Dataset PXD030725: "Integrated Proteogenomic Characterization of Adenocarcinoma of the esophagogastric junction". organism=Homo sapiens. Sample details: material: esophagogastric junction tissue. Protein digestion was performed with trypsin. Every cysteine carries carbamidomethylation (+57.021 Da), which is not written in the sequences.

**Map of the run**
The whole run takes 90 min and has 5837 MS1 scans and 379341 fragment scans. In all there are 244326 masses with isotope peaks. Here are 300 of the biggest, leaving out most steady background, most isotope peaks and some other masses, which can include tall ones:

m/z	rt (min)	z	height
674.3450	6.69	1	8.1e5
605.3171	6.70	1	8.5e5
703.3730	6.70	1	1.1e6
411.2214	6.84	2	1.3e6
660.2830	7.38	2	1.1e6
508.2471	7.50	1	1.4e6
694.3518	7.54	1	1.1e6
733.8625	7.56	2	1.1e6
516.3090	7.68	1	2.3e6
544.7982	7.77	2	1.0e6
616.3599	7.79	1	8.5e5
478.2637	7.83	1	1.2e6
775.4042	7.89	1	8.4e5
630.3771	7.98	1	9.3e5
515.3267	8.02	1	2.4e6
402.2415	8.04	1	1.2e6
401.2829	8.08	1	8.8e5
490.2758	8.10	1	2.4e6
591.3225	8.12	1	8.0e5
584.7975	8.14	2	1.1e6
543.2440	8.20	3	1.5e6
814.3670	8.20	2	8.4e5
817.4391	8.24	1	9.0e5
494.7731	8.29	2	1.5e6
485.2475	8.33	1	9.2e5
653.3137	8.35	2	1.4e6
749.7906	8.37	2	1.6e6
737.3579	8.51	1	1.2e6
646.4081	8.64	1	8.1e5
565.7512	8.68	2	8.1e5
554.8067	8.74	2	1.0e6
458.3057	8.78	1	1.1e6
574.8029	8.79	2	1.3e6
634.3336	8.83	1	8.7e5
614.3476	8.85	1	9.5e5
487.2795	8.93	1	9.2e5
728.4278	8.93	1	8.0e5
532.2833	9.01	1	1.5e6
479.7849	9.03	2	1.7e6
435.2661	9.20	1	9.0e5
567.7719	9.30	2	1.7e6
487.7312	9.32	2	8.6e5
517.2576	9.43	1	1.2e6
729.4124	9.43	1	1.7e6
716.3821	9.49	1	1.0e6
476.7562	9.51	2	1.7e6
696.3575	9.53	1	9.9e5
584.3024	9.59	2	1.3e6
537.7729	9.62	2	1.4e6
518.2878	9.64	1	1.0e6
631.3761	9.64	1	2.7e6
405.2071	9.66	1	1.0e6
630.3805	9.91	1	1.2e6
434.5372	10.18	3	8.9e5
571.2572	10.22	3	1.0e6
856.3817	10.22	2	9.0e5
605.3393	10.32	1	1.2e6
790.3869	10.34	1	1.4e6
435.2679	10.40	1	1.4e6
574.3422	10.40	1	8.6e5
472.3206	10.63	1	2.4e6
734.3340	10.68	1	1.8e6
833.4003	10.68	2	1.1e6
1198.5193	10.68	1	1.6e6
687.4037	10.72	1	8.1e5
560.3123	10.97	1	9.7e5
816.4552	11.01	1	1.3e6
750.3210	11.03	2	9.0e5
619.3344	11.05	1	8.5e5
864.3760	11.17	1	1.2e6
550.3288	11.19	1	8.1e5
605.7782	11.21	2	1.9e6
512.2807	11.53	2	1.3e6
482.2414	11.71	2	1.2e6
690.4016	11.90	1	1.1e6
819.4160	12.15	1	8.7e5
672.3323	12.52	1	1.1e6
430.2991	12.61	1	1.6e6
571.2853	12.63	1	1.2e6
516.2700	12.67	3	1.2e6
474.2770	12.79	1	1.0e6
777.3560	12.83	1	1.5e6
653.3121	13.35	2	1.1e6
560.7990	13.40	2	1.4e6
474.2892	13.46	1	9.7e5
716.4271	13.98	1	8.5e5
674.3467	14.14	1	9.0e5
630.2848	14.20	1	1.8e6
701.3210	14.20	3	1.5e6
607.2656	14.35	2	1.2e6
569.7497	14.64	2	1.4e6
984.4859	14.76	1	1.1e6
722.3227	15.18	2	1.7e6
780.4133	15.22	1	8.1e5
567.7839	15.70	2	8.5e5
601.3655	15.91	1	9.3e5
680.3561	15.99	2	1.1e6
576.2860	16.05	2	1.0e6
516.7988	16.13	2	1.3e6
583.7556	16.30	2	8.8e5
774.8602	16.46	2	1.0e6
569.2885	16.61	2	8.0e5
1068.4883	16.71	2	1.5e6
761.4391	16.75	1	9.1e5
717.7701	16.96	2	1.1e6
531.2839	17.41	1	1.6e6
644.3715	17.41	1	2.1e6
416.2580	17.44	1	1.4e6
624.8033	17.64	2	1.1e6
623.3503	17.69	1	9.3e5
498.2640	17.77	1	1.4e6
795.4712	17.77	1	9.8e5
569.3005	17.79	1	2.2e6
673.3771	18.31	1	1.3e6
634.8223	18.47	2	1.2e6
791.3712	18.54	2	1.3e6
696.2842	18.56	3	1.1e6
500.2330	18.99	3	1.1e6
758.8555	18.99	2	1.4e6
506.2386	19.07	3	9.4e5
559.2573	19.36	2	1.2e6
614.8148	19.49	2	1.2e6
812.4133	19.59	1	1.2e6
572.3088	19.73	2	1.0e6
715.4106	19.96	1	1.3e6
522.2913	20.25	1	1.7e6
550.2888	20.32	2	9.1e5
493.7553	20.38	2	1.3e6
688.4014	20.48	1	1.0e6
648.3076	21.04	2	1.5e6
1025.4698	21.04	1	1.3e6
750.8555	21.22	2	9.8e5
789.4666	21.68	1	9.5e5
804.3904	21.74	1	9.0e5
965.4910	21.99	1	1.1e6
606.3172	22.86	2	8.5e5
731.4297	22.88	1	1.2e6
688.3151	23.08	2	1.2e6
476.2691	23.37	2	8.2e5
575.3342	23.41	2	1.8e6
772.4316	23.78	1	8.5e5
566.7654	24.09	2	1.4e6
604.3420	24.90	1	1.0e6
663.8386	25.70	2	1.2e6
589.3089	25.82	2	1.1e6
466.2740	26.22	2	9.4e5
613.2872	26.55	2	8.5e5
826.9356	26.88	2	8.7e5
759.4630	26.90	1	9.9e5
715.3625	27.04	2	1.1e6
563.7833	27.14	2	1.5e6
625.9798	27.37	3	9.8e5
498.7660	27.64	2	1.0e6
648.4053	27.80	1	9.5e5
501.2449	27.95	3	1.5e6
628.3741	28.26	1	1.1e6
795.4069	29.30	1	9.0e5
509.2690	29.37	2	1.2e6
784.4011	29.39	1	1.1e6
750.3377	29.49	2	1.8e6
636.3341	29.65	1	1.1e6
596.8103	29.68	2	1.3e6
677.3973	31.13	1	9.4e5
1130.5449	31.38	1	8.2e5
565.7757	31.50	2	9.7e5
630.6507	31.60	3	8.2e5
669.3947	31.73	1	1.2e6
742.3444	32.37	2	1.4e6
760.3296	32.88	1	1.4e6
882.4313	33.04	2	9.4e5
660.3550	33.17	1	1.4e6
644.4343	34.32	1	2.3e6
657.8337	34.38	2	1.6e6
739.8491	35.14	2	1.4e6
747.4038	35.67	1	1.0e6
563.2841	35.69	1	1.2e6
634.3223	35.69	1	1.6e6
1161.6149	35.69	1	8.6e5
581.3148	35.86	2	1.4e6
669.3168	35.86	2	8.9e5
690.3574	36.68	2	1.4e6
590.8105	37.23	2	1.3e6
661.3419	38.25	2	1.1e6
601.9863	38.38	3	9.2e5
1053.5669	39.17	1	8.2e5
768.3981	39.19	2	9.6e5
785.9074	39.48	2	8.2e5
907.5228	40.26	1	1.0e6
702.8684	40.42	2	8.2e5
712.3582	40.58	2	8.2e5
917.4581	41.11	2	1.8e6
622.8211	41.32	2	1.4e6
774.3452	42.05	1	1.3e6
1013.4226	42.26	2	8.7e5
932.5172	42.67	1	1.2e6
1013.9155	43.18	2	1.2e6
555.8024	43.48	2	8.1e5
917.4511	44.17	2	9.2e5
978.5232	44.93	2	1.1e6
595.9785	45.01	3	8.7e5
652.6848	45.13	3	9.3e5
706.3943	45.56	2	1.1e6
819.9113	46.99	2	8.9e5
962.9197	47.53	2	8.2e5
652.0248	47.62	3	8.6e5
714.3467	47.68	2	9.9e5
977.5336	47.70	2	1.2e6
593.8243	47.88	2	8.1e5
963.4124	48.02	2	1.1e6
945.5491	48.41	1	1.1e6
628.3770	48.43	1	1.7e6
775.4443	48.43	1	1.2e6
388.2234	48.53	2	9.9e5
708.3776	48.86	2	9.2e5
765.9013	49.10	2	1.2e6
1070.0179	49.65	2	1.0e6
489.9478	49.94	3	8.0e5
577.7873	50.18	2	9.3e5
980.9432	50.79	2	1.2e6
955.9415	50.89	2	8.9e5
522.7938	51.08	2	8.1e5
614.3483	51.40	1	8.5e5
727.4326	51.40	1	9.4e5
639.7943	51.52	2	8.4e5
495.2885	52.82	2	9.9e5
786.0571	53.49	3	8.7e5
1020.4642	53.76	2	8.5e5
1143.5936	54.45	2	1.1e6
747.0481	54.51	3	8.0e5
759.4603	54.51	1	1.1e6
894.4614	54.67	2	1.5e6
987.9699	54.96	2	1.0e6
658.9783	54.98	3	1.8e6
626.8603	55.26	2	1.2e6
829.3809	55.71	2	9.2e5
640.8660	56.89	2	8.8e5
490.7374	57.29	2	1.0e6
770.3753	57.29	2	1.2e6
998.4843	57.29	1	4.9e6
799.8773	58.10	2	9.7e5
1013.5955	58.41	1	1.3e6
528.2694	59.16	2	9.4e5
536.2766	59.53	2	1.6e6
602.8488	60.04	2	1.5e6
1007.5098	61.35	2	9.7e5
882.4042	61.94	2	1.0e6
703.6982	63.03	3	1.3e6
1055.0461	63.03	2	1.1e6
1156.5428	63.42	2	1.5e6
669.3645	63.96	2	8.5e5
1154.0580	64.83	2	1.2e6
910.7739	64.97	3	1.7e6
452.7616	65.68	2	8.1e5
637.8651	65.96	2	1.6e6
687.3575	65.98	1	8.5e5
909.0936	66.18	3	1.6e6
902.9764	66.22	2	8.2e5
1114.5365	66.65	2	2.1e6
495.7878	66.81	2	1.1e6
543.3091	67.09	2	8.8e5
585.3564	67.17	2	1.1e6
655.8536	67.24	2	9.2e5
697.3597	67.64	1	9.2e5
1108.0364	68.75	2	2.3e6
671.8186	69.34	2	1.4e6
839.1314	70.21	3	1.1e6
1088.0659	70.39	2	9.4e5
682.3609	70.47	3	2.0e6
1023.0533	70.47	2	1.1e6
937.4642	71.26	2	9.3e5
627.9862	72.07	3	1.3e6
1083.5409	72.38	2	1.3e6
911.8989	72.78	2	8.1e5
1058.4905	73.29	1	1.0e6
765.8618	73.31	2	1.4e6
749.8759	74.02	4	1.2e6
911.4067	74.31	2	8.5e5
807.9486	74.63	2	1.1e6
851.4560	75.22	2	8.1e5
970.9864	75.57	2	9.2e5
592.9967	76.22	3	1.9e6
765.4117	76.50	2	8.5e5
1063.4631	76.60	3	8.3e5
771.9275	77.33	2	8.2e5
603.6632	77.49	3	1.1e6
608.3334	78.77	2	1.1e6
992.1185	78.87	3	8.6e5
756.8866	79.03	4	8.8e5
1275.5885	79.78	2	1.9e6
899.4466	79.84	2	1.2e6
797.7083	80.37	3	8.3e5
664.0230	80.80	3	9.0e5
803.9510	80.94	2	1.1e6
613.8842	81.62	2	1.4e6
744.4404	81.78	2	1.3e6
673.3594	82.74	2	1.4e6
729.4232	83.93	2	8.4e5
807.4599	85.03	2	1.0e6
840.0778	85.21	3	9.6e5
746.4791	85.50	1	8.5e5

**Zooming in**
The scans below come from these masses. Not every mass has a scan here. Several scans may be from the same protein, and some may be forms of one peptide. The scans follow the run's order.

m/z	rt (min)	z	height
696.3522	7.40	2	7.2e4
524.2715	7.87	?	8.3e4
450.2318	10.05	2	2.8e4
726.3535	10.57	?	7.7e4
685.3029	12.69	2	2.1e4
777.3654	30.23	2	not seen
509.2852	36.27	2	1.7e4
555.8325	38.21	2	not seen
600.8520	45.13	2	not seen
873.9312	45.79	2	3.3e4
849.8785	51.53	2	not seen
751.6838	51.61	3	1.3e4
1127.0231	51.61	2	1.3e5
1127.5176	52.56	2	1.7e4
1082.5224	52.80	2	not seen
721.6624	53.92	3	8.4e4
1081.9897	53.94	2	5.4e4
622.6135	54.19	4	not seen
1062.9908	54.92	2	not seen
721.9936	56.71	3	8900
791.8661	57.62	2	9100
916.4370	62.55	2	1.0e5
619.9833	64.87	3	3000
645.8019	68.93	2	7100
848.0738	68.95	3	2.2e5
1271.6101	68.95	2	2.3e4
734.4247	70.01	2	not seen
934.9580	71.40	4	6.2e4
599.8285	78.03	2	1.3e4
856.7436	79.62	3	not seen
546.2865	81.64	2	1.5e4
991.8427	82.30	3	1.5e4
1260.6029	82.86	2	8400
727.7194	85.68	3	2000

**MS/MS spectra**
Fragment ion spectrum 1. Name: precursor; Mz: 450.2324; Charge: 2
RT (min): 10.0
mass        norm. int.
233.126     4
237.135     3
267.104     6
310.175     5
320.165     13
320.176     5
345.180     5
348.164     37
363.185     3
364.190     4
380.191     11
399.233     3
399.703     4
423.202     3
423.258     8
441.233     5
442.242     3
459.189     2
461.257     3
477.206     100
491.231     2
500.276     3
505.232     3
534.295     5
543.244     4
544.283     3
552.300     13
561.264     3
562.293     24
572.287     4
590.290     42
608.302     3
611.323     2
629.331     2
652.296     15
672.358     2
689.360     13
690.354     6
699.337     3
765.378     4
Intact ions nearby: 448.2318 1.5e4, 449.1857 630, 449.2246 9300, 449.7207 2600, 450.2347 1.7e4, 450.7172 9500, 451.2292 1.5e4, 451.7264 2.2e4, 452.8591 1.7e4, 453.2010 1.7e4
Peptide: [Glu->pyro-Glu]-EVHELYK
Certainty: 0.70
Peak identities:
237.135,internal-VH
310.175,y2
345.180,y5(2+)
348.164,b3
380.191,internal-HEL
423.258,y3
477.206,b4
534.295,y4-H2O
552.300,y4
562.293,a5
590.290,b5
689.360,y5

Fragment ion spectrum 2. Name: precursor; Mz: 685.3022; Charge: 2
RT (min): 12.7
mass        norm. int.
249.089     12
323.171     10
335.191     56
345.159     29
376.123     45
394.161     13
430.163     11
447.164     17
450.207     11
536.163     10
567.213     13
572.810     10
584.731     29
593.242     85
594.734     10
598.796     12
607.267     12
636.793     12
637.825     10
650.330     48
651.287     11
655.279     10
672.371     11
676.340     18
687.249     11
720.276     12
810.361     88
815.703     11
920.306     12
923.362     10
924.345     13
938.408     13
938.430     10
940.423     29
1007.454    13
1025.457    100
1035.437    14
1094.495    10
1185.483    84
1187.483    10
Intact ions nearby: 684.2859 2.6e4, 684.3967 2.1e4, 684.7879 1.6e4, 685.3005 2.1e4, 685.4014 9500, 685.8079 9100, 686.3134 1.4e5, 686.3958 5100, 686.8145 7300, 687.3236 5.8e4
Peptide: AICSQCSDISTK
Certainty: 0.99
Peak identities:
335.191,y3
345.159,b3
584.731,y10-NH3(2+)
593.242,y10(2+)
650.330,y6
720.276,b6
810.361,y7
938.430,y8
1007.454,y9-H2O
1025.457,y9
1035.437,b9
1185.483,y10

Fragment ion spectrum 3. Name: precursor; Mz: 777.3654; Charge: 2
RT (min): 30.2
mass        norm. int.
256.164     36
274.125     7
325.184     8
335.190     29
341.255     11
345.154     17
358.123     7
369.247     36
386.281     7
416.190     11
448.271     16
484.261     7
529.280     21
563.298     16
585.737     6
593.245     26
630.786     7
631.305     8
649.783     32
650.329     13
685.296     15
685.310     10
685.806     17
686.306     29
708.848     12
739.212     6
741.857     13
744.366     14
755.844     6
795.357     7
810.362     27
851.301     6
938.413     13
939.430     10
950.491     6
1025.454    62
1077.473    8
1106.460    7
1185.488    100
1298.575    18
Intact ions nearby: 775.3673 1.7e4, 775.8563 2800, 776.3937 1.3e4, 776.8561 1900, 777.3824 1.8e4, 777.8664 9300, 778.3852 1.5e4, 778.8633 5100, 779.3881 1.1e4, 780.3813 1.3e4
Relative to scan 2, this peptide measures about 184.13 Da heavier. Recurring here: that scan's y3, y6, y7, y8, y9, y10 and y10(2+). Shifted by that mass: that scan's b3 to 529.280 (b5 here).
Peptide: ALAICSQCSDISTK
Certainty: 0.99
Peak identities:
256.164,b3
335.190,y3
341.255,a4
345.154,internal-AIC
369.247,b4
448.271,y4
529.280,b5
563.298,y5
593.245,y10(2+)
649.783,y11(2+)
650.329,y6
685.310,y12(2+)
685.806,y12(2+) isotope
741.857,y13(2+)
744.366,b7
810.362,y7
938.413,y8
1025.454,y9
1106.460,b10
1185.488,y10
1298.575,y11

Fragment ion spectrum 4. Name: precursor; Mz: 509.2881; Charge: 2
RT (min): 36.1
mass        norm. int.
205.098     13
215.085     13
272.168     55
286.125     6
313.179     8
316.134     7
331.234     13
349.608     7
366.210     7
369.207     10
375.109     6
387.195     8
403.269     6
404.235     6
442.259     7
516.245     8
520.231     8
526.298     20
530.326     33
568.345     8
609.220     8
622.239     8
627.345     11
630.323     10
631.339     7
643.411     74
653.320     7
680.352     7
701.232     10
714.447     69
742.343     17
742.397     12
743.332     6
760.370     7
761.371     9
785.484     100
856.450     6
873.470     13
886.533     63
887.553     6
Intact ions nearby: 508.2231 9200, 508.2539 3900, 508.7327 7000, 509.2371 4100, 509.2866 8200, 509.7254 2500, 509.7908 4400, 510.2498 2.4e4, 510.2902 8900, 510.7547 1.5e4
Peptide: MTAALQAALK
Certainty: 0.99
Peak identities:
205.098,a2
215.085,b2-H2O
331.234,y3
530.326,y5
643.411,y6
714.447,y7
785.484,y8
886.533,y9

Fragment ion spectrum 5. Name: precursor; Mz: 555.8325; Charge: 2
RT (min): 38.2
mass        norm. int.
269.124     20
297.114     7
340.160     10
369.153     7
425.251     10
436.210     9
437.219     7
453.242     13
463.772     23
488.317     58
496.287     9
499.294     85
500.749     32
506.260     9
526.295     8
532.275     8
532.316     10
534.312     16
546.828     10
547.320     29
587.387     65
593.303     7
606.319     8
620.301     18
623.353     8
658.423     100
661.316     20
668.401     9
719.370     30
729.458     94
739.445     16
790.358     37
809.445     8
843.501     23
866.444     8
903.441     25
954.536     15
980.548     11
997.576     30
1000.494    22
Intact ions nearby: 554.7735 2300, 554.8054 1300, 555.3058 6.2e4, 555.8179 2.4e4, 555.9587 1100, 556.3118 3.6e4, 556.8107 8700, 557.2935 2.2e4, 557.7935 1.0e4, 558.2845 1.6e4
Peptide: LAT[Dehydrated]NAAVTVLR
Certainty: 0.90
Peak identities:
269.124,internal-AT[Dehydrated]N
340.160,internal-AT[Dehydrated]NA
425.251,a5
453.242,b5
463.772,y9(2+)
488.317,y4
499.294,y10(2+)
546.828,precursor-H2O(2+)
547.320,precursor-NH3(2+)
587.387,y5
606.319,b7-NH3
623.353,b7
658.423,y6
729.458,y7
843.501,y8
980.548,y10-NH3
997.576,y10

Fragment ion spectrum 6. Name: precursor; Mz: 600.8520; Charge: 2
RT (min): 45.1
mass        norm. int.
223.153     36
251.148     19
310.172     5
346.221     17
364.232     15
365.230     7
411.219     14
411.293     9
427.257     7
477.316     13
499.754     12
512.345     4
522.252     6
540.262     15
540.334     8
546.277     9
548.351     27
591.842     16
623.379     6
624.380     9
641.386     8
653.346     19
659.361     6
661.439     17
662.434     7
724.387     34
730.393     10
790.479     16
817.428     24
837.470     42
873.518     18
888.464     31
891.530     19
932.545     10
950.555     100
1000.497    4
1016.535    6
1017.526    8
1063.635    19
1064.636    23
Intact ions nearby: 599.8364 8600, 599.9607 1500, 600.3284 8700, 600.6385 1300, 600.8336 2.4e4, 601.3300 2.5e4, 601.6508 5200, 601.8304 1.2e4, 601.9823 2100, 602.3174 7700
Peptide: HILIALETYK
Certainty: 0.99
Peak identities:
223.153,a2
251.148,b2
310.172,y2
346.221,b3-H2O
364.232,b3
411.219,y3
411.293,internal-ILIA
477.316,b4
522.252,y4-H2O
540.262,y4
548.351,b5
591.842,precursor-H2O(2+)
653.346,y5
661.439,b6
724.387,y6
790.479,b7
837.470,y7
873.518,b8-H2O
891.530,b8
932.545,y8-H2O
950.555,y8
1063.635,y9
1064.636,y9 isotope

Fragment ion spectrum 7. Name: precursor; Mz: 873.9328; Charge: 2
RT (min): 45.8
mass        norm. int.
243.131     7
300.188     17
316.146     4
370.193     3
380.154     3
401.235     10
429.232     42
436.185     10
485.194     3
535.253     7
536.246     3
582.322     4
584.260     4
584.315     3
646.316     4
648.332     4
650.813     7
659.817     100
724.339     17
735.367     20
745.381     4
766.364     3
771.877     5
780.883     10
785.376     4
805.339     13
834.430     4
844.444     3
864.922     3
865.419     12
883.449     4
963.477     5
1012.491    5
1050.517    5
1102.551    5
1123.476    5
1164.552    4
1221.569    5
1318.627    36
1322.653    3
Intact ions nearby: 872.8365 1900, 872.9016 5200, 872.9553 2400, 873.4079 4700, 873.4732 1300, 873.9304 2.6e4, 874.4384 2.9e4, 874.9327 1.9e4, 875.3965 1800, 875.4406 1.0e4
Peptide: SVLEPGNSEVSLVCEK
Certainty: 0.99
Peak identities:
243.131,internal-LE
300.188,b3
401.235,a4
429.232,b4
436.185,y3
485.194,internal-PGNSE
535.253,y4
648.332,y5
650.813,y12-H2O(2+)
659.817,y12(2+)
724.339,y13(2+)
735.367,y6
766.364,b8-H2O
771.877,y14-H2O(2+)
780.883,y14(2+)
834.430,y7
864.922,precursor-H2O(2+)
865.419,precursor-NH3(2+)
963.477,y8
1012.491,b10
1050.517,y9
1164.552,y10
1221.569,y11
1318.627,y12

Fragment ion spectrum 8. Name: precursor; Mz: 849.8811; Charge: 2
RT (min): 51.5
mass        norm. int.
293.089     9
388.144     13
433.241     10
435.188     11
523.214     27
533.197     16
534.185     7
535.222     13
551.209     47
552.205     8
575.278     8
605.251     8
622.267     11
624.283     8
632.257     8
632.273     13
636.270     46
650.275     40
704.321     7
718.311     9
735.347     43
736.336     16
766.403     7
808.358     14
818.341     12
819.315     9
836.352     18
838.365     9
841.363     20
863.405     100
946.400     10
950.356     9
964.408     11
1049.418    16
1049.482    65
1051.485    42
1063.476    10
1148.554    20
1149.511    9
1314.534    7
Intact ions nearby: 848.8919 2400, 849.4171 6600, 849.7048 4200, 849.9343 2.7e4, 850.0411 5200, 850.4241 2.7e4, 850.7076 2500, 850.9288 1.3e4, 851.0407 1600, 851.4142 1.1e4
Peptide: SQDGYVWQVTDMNR
Certainty: 0.99
Peak identities:
388.144,b4
435.188,internal-DGYV
523.214,a5
533.197,b5-H2O
534.185,b5-NH3
535.222,y4
551.209,b5
632.273,b6-H2O
636.270,y5
650.275,b6
718.311,y6-NH3
735.347,y6
808.358,a7
818.341,b7-H2O
819.315,b7-NH3
836.352,b7
841.363,precursor-NH3(2+)
863.405,y7
946.400,b8-H2O
964.408,b8
1049.482,y8
1063.476,b9
1148.554,y9

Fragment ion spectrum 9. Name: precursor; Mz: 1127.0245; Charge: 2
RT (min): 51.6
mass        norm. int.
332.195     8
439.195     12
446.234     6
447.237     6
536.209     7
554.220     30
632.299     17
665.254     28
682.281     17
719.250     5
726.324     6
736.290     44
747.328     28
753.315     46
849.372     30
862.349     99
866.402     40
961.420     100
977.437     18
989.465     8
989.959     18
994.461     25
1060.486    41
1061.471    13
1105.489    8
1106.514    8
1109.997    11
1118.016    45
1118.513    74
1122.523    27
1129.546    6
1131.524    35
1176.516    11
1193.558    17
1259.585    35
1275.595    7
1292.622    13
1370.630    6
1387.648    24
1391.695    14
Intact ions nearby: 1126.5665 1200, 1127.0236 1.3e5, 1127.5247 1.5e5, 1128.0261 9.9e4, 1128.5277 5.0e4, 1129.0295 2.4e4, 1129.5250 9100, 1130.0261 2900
Peptide: QFYDQALQQAVVDDDANNAK
Certainty: 0.99
Peak identities:
332.195,y3
439.195,b3
446.234,y4
536.209,b4-H2O
554.220,b4
632.299,y6
665.254,b5-NH3
682.281,b5
736.290,b6-NH3
747.328,y7
753.315,b6
849.372,b7-NH3
862.349,y8
866.402,b7
961.420,y9
977.437,b8-NH3
989.465,y18(2+)
989.959,y18(2+) isotope
994.461,b8
1060.486,y10
1105.489,b9-NH3
1118.016,precursor-H2O(2+)
1118.513,precursor-NH3(2+)
1122.523,b9
1131.524,y11
1176.516,b10-NH3
1193.558,b10
1259.585,y12
1275.595,b11-NH3
1292.622,b11
1370.630,y13-NH3
1387.648,y13
1391.695,b12

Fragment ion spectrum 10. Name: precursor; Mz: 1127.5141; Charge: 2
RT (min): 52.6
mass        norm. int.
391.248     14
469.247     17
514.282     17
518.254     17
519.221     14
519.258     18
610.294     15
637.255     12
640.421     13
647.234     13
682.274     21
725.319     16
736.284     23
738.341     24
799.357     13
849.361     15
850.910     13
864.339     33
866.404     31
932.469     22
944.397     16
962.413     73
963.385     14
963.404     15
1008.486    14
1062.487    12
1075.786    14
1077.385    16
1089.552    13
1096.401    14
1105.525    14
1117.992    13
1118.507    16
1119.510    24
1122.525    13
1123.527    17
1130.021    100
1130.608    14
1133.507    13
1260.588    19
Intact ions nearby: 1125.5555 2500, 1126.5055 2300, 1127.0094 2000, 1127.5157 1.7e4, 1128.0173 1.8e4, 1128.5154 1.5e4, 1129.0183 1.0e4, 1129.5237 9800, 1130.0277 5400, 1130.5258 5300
Peptide: unknown

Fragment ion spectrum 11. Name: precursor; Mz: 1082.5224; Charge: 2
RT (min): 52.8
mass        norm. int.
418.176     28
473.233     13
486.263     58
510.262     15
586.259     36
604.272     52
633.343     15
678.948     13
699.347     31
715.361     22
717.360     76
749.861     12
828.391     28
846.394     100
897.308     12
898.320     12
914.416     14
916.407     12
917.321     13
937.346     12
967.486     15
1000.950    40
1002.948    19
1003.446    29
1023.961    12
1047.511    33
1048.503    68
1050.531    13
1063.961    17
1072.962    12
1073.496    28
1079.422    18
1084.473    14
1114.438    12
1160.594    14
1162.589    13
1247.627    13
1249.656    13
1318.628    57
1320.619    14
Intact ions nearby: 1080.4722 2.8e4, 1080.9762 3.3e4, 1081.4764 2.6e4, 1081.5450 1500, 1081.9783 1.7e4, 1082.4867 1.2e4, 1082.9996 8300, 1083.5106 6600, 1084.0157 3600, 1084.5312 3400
Compared with scan 7, the neutral mass is about 417.18 Da heavier. Shared peaks include scan 7's y9 and y12. Moved by the same mass: scan 7's b3 to 717.360 (b7 here), b4 to 846.394 (b8 here).
Peptide: MTANSVLEPGNSEVSLVCEK
Certainty: 0.90
Peak identities:
418.176,b4
586.259,b6-H2O
604.272,b6
699.347,b7-H2O
717.360,b7
828.391,b8-H2O
846.394,b8
1050.531,y9
1073.496,precursor-H2O(2+)
1318.628,y12

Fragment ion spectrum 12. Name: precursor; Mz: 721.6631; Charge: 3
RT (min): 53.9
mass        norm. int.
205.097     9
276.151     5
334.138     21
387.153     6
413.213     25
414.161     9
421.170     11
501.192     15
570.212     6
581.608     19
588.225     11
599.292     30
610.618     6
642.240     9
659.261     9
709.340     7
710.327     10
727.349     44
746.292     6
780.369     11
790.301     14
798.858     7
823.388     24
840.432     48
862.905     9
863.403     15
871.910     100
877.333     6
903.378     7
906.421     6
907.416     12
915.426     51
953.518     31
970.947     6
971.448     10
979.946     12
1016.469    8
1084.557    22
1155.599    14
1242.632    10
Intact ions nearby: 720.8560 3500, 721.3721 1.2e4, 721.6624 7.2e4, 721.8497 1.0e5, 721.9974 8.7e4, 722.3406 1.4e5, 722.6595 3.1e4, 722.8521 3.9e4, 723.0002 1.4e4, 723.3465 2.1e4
Peptide: GFESPSDNSSAMLLQWHEK
Certainty: 0.99
Peak identities:
205.097,b2
276.151,y2
334.138,b3
413.213,y3
414.161,internal-PSDN
421.170,b4
501.192,internal-PSDNS
588.225,internal-PSDNSS
599.292,y4
610.618,y16(3+)
709.340,y5-H2O
710.327,y5-NH3
727.349,y5
823.388,y14(2+)
840.432,y6
862.905,y15-H2O(2+)
863.403,y15-NH3(2+)
871.910,y15(2+)
906.421,y16-H2O(2+)
915.426,y16(2+)
953.518,y7
970.947,y17-H2O(2+)
971.448,y17-H2O(2+) isotope
979.946,y17(2+)
1084.557,y8
1155.599,y9
1242.632,y10

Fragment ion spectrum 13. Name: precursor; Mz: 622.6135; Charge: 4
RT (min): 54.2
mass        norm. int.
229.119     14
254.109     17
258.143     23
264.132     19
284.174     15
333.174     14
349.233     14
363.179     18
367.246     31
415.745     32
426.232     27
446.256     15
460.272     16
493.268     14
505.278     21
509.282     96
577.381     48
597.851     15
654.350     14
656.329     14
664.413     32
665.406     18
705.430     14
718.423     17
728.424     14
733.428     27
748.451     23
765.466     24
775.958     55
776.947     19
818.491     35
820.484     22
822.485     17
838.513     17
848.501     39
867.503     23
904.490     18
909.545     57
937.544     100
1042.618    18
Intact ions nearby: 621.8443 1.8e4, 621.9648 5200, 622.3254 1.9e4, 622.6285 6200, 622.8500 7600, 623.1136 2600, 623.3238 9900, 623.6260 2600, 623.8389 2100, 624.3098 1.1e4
Peptide: RPIPISTTAPPVQTPLPVIPHQK
Certainty: 0.90
Peak identities:
258.143,y2-NH3
349.233,b3-H2O
363.179,internal-PHQ
367.246,b3
426.232,internal-PVQT
460.272,b9-H2O(2+)
509.282,y4
577.381,b5
664.413,b6
718.423,y13-H2O(2+)
765.466,b7
775.958,y14(2+)
818.491,y7
848.501,b8-H2O
937.544,b9

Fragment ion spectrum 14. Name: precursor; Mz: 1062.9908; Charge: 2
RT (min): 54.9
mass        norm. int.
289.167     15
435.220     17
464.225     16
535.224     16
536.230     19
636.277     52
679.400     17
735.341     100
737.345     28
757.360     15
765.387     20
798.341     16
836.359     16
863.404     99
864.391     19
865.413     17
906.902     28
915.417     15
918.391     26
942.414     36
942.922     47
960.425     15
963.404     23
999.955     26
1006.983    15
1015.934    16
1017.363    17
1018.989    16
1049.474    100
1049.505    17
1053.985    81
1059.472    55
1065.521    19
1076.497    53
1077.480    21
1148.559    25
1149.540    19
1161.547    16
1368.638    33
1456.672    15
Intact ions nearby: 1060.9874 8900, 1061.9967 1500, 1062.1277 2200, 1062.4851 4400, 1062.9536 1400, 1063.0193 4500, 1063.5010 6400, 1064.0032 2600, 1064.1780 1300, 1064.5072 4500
Compared with scan 8, this peptide measures about 426.22 Da heavier. Shared peaks include scan 8's y4, y5, y6, y7, y8 and y9. Shifted by that mass: scan 8's b6 to 1076.497 (b10 here).
Peptide: QIANSQDGYVWQVTDMNR
Certainty: 0.99
Peak identities:
289.167,y2
535.224,y4
636.277,y5
735.341,y6
757.360,b7
863.404,y7
906.902,y15(2+)
942.414,y16(2+)
942.922,y16(2+) isotope
960.425,b9-NH3
1049.474,y8
1053.985,precursor-H2O(2+)
1059.472,b10-NH3
1076.497,b10
1148.559,y9
1368.638,y11

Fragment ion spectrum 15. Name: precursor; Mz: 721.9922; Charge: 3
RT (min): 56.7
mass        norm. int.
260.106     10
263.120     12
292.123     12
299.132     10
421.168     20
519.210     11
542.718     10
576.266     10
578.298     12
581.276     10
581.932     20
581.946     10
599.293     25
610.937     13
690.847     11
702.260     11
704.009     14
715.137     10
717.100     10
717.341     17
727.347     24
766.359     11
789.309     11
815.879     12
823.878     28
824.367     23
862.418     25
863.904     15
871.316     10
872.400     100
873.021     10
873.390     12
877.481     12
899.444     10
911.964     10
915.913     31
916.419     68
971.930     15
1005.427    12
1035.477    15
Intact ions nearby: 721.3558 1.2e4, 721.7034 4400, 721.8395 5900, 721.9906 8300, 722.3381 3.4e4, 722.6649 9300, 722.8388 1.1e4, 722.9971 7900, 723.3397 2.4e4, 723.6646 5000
Against scan 12, this peptide measures about 0.99 Da heavier. Recurring here: scan 12's b4, y4 and y5. Moved by the same mass, divided by the ion's charge: that scan's y14(2+) to 823.878, y15(2+) to 872.400, y16(2+) to 915.913.
Peptide: GFESPSDN[Deamidated]SSAMLLQWHEK
Certainty: 0.80
Peak identities:
421.168,b4
578.298,y9(2+)
581.276,y4-H2O
599.293,y4
727.347,y5
823.878,y14(2+)
872.400,y15(2+)
915.913,y16(2+)
916.419,y16(2+) isotope
971.930,y17-NH3(2+)

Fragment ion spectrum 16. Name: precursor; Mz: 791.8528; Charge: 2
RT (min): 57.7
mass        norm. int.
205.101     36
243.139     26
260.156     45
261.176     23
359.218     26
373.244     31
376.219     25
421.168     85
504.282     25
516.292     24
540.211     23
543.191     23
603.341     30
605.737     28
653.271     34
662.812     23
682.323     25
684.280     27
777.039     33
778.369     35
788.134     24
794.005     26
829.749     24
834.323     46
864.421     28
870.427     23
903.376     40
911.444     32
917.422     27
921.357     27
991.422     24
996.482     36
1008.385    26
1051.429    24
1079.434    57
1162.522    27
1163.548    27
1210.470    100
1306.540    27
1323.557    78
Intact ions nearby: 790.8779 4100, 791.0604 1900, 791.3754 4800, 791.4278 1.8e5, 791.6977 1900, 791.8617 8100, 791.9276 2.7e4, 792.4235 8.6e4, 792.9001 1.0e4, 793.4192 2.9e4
Against scan 12, this peptide measures about 580.28 Da lighter. The peaks in common include scan 12's b2 and b4. Moved by the same mass: scan 12's y6 to 260.156 (y2 here), y7 to 373.244 (y3 here), y8 to 504.282 (y4 here).
Peptide: GFESPSDNSSAMLLQ
Certainty: 0.99
Peak identities:
205.101,b2
260.156,y2
373.244,y3
421.168,b4
504.282,y4
834.323,b8
921.357,b9
1008.385,b10
1051.429,a11
1079.434,b11
1162.522,y11
1210.470,b12
1306.540,b13-NH3
1323.557,b13

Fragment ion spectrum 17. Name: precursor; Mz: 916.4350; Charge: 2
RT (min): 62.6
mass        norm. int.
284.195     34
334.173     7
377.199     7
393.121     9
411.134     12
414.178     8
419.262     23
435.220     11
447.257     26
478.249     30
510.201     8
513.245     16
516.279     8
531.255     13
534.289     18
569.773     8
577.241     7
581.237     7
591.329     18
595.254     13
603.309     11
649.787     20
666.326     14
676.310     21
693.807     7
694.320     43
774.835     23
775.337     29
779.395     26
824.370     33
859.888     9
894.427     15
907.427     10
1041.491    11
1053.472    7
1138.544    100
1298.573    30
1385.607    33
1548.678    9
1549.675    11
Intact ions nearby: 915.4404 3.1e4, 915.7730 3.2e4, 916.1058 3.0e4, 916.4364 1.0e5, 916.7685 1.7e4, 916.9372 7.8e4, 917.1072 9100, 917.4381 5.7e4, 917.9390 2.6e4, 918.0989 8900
Peptide: IAVYSCPFDGMITETK
Certainty: 0.99
Peak identities:
284.195,b3
334.173,internal-AVY
377.199,y3
393.121,internal-YSC-H2O
411.134,internal-YSC
419.262,a4
447.257,b4
478.249,y4
510.201,internal-VYSC
516.279,b5-H2O
534.289,b5
569.773,y10(2+)
591.329,y5
649.787,y11(2+)
666.326,a6
676.310,b6-H2O
694.320,b6
774.835,y13(2+)
775.337,y13(2+) isotope
779.395,y7
824.370,y14(2+)
859.888,y15(2+)
894.427,y8
907.427,precursor-H2O(2+)
1041.491,y9
1053.472,b9
1138.544,y10
1298.573,y11
1385.607,y12
1548.678,y13
1549.675,y13 isotope

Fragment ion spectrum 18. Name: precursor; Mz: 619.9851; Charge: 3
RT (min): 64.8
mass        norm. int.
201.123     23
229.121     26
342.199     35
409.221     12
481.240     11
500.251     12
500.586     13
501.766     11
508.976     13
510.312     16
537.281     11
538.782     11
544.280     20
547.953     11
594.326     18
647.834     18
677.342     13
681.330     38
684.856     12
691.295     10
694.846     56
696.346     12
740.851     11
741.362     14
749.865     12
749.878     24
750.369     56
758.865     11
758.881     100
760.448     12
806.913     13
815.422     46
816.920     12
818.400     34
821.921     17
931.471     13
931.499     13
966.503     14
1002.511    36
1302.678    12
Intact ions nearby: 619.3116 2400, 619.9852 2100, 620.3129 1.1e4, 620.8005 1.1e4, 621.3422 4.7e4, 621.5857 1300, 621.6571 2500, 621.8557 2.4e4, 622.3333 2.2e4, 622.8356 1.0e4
Peptide: DLIQSDIAALHHFYSK
Certainty: 0.99
Peak identities:
201.123,a2
229.121,b2
342.199,b3
501.766,y8(2+)
537.281,y9(2+)
544.280,y4
681.330,y5
694.846,y12(2+)
749.878,y13-H2O(2+)
750.369,y13-NH3(2+)
758.881,y13(2+)
806.913,y14-NH3(2+)
815.422,y14(2+)
818.400,y6
931.471,y7
1002.511,y8

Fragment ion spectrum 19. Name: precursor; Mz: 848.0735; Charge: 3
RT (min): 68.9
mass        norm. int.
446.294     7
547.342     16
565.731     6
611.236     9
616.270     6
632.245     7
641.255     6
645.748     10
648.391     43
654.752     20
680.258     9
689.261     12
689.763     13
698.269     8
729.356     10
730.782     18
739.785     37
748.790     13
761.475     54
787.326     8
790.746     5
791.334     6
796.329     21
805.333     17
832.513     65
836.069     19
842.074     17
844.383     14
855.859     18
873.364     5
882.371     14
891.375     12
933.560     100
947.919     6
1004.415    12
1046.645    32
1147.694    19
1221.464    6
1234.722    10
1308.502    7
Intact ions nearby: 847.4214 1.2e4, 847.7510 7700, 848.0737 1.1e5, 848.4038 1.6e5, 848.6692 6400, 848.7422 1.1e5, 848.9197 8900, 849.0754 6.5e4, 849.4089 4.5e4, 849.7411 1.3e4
Peptide: TFHETLDCCGSSTLTALTTSVLK
Certainty: 0.99
Peak identities:
446.294,y4
547.342,y5
611.236,b10(2+)
616.270,b5
645.748,b11-H2O(2+)
648.391,y6
654.752,b11(2+)
689.261,b12-H2O(2+)
689.763,b12-H2O(2+) isotope
698.269,b12(2+)
729.356,b6
739.785,b13-H2O(2+)
748.790,b13(2+)
761.475,y7
796.329,b14-H2O(2+)
805.333,b14(2+)
832.513,y8
842.074,precursor-H2O(3+)
844.383,b7
855.859,b15(2+)
882.371,b16-H2O(2+)
891.375,b16(2+)
933.560,y9
947.919,b17(2+)
1004.415,b8
1046.645,y10
1147.694,y11
1221.464,b10
1234.722,y12
1308.502,b11

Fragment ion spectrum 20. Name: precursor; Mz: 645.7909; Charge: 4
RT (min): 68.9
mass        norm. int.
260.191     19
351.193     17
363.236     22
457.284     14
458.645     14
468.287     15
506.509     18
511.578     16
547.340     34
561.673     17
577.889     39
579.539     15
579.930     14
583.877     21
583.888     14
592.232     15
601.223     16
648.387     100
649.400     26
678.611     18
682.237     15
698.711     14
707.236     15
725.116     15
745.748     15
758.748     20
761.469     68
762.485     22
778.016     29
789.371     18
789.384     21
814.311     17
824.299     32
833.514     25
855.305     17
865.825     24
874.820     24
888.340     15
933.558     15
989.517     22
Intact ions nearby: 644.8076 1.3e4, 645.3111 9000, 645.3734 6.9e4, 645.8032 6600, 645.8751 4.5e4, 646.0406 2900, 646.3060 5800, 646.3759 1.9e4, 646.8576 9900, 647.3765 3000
Peptide: TFHETLDCCGSSTLTALTTSVLK plus a calcium ion in place of two protons (+37.947 Da), site not determined
Certainty: 0.40
Peak identities:
260.191,y2
547.340,y5
648.387,y6
758.748,b13-H2O(2+)
761.469,y7
778.016,y21(3+)
824.299,b14(2+)
865.825,b15-H2O(2+)
874.820,b15(2+)
933.558,y9

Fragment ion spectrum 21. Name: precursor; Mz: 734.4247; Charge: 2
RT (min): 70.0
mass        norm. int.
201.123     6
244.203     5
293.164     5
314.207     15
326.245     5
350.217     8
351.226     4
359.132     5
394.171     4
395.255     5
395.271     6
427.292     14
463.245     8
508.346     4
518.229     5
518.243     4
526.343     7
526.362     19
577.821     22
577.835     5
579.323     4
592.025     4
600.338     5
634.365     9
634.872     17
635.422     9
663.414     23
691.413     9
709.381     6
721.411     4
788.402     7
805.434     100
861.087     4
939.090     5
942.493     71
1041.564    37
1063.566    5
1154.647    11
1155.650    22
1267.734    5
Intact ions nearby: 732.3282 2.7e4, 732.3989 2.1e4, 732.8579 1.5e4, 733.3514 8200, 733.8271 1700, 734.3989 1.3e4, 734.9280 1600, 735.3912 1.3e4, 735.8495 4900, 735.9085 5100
Peptide: SLIIVHPSWFIR
Certainty: 0.90
Peak identities:
201.123,b2
314.207,b3
326.245,internal-IIV
350.217,internal-IVH
427.292,b4
508.346,b5-H2O
518.243,internal-PSWF
526.362,b5
577.821,y9(2+)
634.365,y10(2+)
635.422,a6
663.414,b6
788.402,y6-NH3
805.434,y6
942.493,y7
1041.564,y8
1154.647,y9
1267.734,y10

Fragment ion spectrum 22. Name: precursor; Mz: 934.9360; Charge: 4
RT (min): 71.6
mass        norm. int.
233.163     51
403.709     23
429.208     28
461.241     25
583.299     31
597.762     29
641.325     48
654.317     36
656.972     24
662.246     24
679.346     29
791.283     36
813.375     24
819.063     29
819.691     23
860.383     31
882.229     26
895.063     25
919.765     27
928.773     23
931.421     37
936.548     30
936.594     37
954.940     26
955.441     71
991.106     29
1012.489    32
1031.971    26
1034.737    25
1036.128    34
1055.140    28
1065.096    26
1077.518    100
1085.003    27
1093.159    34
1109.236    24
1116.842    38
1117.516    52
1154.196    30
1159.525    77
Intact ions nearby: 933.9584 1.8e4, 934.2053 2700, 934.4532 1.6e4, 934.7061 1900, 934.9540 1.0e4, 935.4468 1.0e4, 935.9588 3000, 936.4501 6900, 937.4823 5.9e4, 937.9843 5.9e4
Peptide: FIEALGHTWHDTCFICAVCHVNLEGQPFYSK
Certainty: 0.90
Peak identities:
233.163,a2
461.241,b4
641.325,y5
654.317,b11(2+)
954.940,y16(2+)
955.441,y8
1036.128,y25(3+)
1055.140,y26(3+)
1085.003,y18(2+)
1159.525,y29(3+)

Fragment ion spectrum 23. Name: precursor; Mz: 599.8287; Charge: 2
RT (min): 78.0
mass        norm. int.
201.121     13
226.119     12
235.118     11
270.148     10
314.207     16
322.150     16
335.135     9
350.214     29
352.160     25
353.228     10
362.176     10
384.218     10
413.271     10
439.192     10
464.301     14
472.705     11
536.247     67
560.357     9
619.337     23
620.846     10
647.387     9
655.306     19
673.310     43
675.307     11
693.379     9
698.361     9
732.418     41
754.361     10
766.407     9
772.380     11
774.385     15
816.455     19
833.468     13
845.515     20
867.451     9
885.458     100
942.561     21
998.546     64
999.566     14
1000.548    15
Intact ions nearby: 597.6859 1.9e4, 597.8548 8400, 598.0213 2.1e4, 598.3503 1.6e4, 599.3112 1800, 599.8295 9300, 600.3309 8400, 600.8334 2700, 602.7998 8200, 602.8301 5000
Relative to scan 21, this peptide measures about 269.19 Da lighter. The peaks in common include scan 21's b2 and b3. Shifted by that mass: scan 21's y6 to 536.247 (y4 here), y7 to 673.310 (y5 here), y8 to 772.380 (y6 here), y9 to 885.458 (y7 here), y10 to 998.546 (y8 here).
Peptide: SLIIVHPSWF
Certainty: 0.99
Peak identities:
201.121,b2
235.118,internal-HP
314.207,b3
322.150,internal-HPS
350.214,internal-IVH
352.160,y2
439.192,y3
536.247,y4
655.306,y5-H2O
673.310,y5
754.361,y6-H2O
772.380,y6
867.451,y7-H2O
885.458,y7
998.546,y8

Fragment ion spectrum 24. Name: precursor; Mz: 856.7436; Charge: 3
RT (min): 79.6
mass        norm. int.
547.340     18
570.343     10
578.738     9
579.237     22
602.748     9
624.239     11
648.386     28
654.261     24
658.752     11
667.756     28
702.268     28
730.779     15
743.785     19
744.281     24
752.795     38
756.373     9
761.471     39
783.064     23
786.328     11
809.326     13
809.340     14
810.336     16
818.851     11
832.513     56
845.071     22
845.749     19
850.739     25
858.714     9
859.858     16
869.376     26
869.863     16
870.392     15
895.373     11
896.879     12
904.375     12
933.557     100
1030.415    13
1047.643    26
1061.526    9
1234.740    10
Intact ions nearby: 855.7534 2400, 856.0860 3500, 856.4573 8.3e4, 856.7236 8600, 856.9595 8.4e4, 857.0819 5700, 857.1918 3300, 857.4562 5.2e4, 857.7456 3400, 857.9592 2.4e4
Peptide: unassigned

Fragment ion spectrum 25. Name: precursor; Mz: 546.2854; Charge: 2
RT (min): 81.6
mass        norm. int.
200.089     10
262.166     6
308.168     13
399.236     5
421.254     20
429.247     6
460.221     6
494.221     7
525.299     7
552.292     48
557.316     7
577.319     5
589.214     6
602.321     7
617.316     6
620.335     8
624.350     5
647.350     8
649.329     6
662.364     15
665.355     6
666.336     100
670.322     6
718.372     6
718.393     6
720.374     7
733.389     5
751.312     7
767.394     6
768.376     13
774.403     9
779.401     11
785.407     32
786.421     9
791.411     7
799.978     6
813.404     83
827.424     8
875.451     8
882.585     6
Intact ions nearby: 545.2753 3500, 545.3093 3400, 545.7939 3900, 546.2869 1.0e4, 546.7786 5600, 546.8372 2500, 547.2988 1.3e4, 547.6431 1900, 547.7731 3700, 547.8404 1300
Peptide: no reliable match

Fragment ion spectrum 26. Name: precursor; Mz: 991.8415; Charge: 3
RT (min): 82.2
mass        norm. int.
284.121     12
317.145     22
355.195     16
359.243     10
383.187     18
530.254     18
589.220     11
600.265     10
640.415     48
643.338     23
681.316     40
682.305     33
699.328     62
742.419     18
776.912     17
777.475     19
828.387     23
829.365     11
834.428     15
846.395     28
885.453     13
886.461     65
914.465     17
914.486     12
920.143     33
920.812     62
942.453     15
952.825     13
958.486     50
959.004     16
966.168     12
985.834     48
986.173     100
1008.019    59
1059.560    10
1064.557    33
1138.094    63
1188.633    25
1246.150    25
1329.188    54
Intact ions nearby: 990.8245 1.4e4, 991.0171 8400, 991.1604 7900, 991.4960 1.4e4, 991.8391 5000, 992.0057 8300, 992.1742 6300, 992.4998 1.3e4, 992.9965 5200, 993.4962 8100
Peptide: TNTPADVFIVFTDNETFAGGVHPAIALR
Certainty: 0.90
Peak identities:
284.121,internal-PAD
317.145,b3
359.243,y3
600.265,b6
640.415,y6
681.316,b7-H2O
682.305,b7-NH3
699.328,b7
776.912,y15(2+)
777.475,y7
828.387,b8-H2O
829.365,b8-NH3
834.428,y16(2+)
846.395,b8
886.461,y25(3+)
920.143,y26(3+)
942.453,b9-NH3
958.486,y18(2+)
985.834,precursor-H2O(3+)
986.173,precursor-NH3(3+)
1008.019,y19(2+)
1064.557,y20(2+)
1138.094,y21(2+)
1329.188,y25(2+)

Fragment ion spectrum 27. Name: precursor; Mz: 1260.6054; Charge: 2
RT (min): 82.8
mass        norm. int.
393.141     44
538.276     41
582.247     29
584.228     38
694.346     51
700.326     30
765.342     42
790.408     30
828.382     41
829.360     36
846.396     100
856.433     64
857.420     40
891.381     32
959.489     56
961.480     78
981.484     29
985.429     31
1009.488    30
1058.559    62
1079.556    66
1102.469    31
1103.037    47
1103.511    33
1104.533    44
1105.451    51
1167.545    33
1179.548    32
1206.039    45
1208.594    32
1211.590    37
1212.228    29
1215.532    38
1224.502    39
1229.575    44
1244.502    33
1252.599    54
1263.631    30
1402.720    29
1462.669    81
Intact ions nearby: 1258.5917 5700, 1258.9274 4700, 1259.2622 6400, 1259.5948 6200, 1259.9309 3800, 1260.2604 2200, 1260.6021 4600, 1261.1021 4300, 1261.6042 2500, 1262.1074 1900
Peptide: TNTPADVFIVFTDNETFAGGVHPA
Certainty: 0.60
Peak identities:
582.247,b6-H2O
828.382,b8-H2O
846.396,b8
856.433,y9
959.489,b9
1009.488,y19-H2O(2+)
1058.559,b10
1167.545,b22(2+)
1462.669,y14

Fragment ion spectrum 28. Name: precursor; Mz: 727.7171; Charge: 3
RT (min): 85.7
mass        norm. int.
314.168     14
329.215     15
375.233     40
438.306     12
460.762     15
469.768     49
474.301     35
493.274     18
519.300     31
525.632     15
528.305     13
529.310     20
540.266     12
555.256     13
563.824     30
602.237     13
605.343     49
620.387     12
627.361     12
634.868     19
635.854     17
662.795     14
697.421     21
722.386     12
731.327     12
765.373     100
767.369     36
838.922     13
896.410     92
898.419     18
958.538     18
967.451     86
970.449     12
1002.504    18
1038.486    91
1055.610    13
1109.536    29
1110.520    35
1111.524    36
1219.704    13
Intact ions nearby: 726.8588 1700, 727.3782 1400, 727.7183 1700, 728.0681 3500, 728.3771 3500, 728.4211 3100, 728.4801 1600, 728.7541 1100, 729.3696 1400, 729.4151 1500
Peptide: VLGSILNASTVAAAM[Oxidation]CMVVTR via the M+1 peak
Certainty: 0.90
Peak identities:
375.233,y3
474.301,y4
605.343,y5
697.421,b7
765.373,y6
1055.610,b11

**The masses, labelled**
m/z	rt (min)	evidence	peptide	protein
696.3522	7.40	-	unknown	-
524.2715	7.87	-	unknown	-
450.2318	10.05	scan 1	[Glu->pyro-Glu]-EVHELYK (uncertain)	RO60, if the peptide is right
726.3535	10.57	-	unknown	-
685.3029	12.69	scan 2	AICSQCSDISTK	RO60
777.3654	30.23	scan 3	ALAICSQCSDISTK	RO60
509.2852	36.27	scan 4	MTAALQAALK	ARPC5
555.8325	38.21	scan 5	LAT[Dehydrated]NAAVTVLR	CCT8
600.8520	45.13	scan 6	HILIALETYK	RO60
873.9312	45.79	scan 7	SVLEPGNSEVSLVCEK	RO60
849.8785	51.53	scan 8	SQDGYVWQVTDMNR	RO60
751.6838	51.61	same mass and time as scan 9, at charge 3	QFYDQALQQAVVDDDANNAK	CD81
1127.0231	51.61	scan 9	QFYDQALQQAVVDDDANNAK	CD81
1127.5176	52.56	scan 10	unknown	-
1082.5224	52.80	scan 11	MTANSVLEPGNSEVSLVCEK	RO60
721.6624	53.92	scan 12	GFESPSDNSSAMLLQWHEK	ARPC5
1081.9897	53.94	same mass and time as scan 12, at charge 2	GFESPSDNSSAMLLQWHEK	ARPC5
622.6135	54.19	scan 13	RPIPISTTAPPVQTPLPVIPHQK	LDB3
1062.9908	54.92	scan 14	QIANSQDGYVWQVTDMNR	RO60
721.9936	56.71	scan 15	GFESPSDN[Deamidated]SSAMLLQWHEK (uncertain)	ARPC5, if the peptide is right
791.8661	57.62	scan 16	GFESPSDNSSAMLLQ	ARPC5
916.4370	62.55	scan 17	IAVYSCPFDGMITETK	CCT8
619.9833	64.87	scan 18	DLIQSDIAALHHFYSK	SMYD2
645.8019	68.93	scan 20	TFHETLDCCGSSTLTALTTSVLK and a calcium ion in place of two protons (+37.947 Da), position not fixed by the fragments (only a guess)	CD81, if the peptide is right
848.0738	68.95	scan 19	TFHETLDCCGSSTLTALTTSVLK	CD81
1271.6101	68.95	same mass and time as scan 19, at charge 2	TFHETLDCCGSSTLTALTTSVLK	CD81
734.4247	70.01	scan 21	SLIIVHPSWFIR	BNIP2 (or a close relative)
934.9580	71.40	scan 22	FIEALGHTWHDTCFICAVCHVNLEGQPFYSK	LDB3
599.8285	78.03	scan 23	SLIIVHPSWF	BNIP2 (or a close relative)
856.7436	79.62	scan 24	unknown	-
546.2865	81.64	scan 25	unknown	-
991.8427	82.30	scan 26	TNTPADVFIVFTDNETFAGGVHPAIALR	RO60
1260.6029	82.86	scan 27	TNTPADVFIVFTDNETFAGGVHPA (uncertain)	RO60, if the peptide is right
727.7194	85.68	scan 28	VLGSILNASTVAAAM[Oxidation]CMVVTR via the M+1 peak	RO60

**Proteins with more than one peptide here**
- Scans 2, 3, 6, 7, 8, 11, 14, 26 and 28: 9 peptides of RNA-binding protein RO60 (RO60, P10155). These scans cover residues 15-32, 95-108, 288-307, 323-332, 385-405 and 457-484 of its 538 residues. Scans 1 and 27 may belong here too.
- Scans 4, 12 and 16: 3 peptides of Actin-related protein 2/3 complex subunit 5 (ARPC5, O15511). These scans cover residues 51-60 and 113-131 of its 151 residues. Scan 15 may belong here too.
- Scans 5 and 17: 2 peptides of T-complex protein 1 subunit theta (CCT8, P50990). These scans cover residues 239-254 and 510-520 of its 548 residues.
- Scans 9 and 19: 2 peptides of CD81 antigen (CD81, P60033). These scans cover residues 125-144 and 149-171 of its 236 residues. Scan 20 may belong here too.
- Scans 13 and 22: 2 peptides of LIM domain-binding protein 3 (LDB3, O75112). These scans cover residues 85-107 and 682-712 of its 727 residues.
- Scans 21 and 23: 2 peptides of BCL2/adenovirus E1B 19 kDa protein-interacting protein 2 (BNIP2, Q12982). These scans cover residues 243-254 of its 314 residues. Each could also come from a close relative.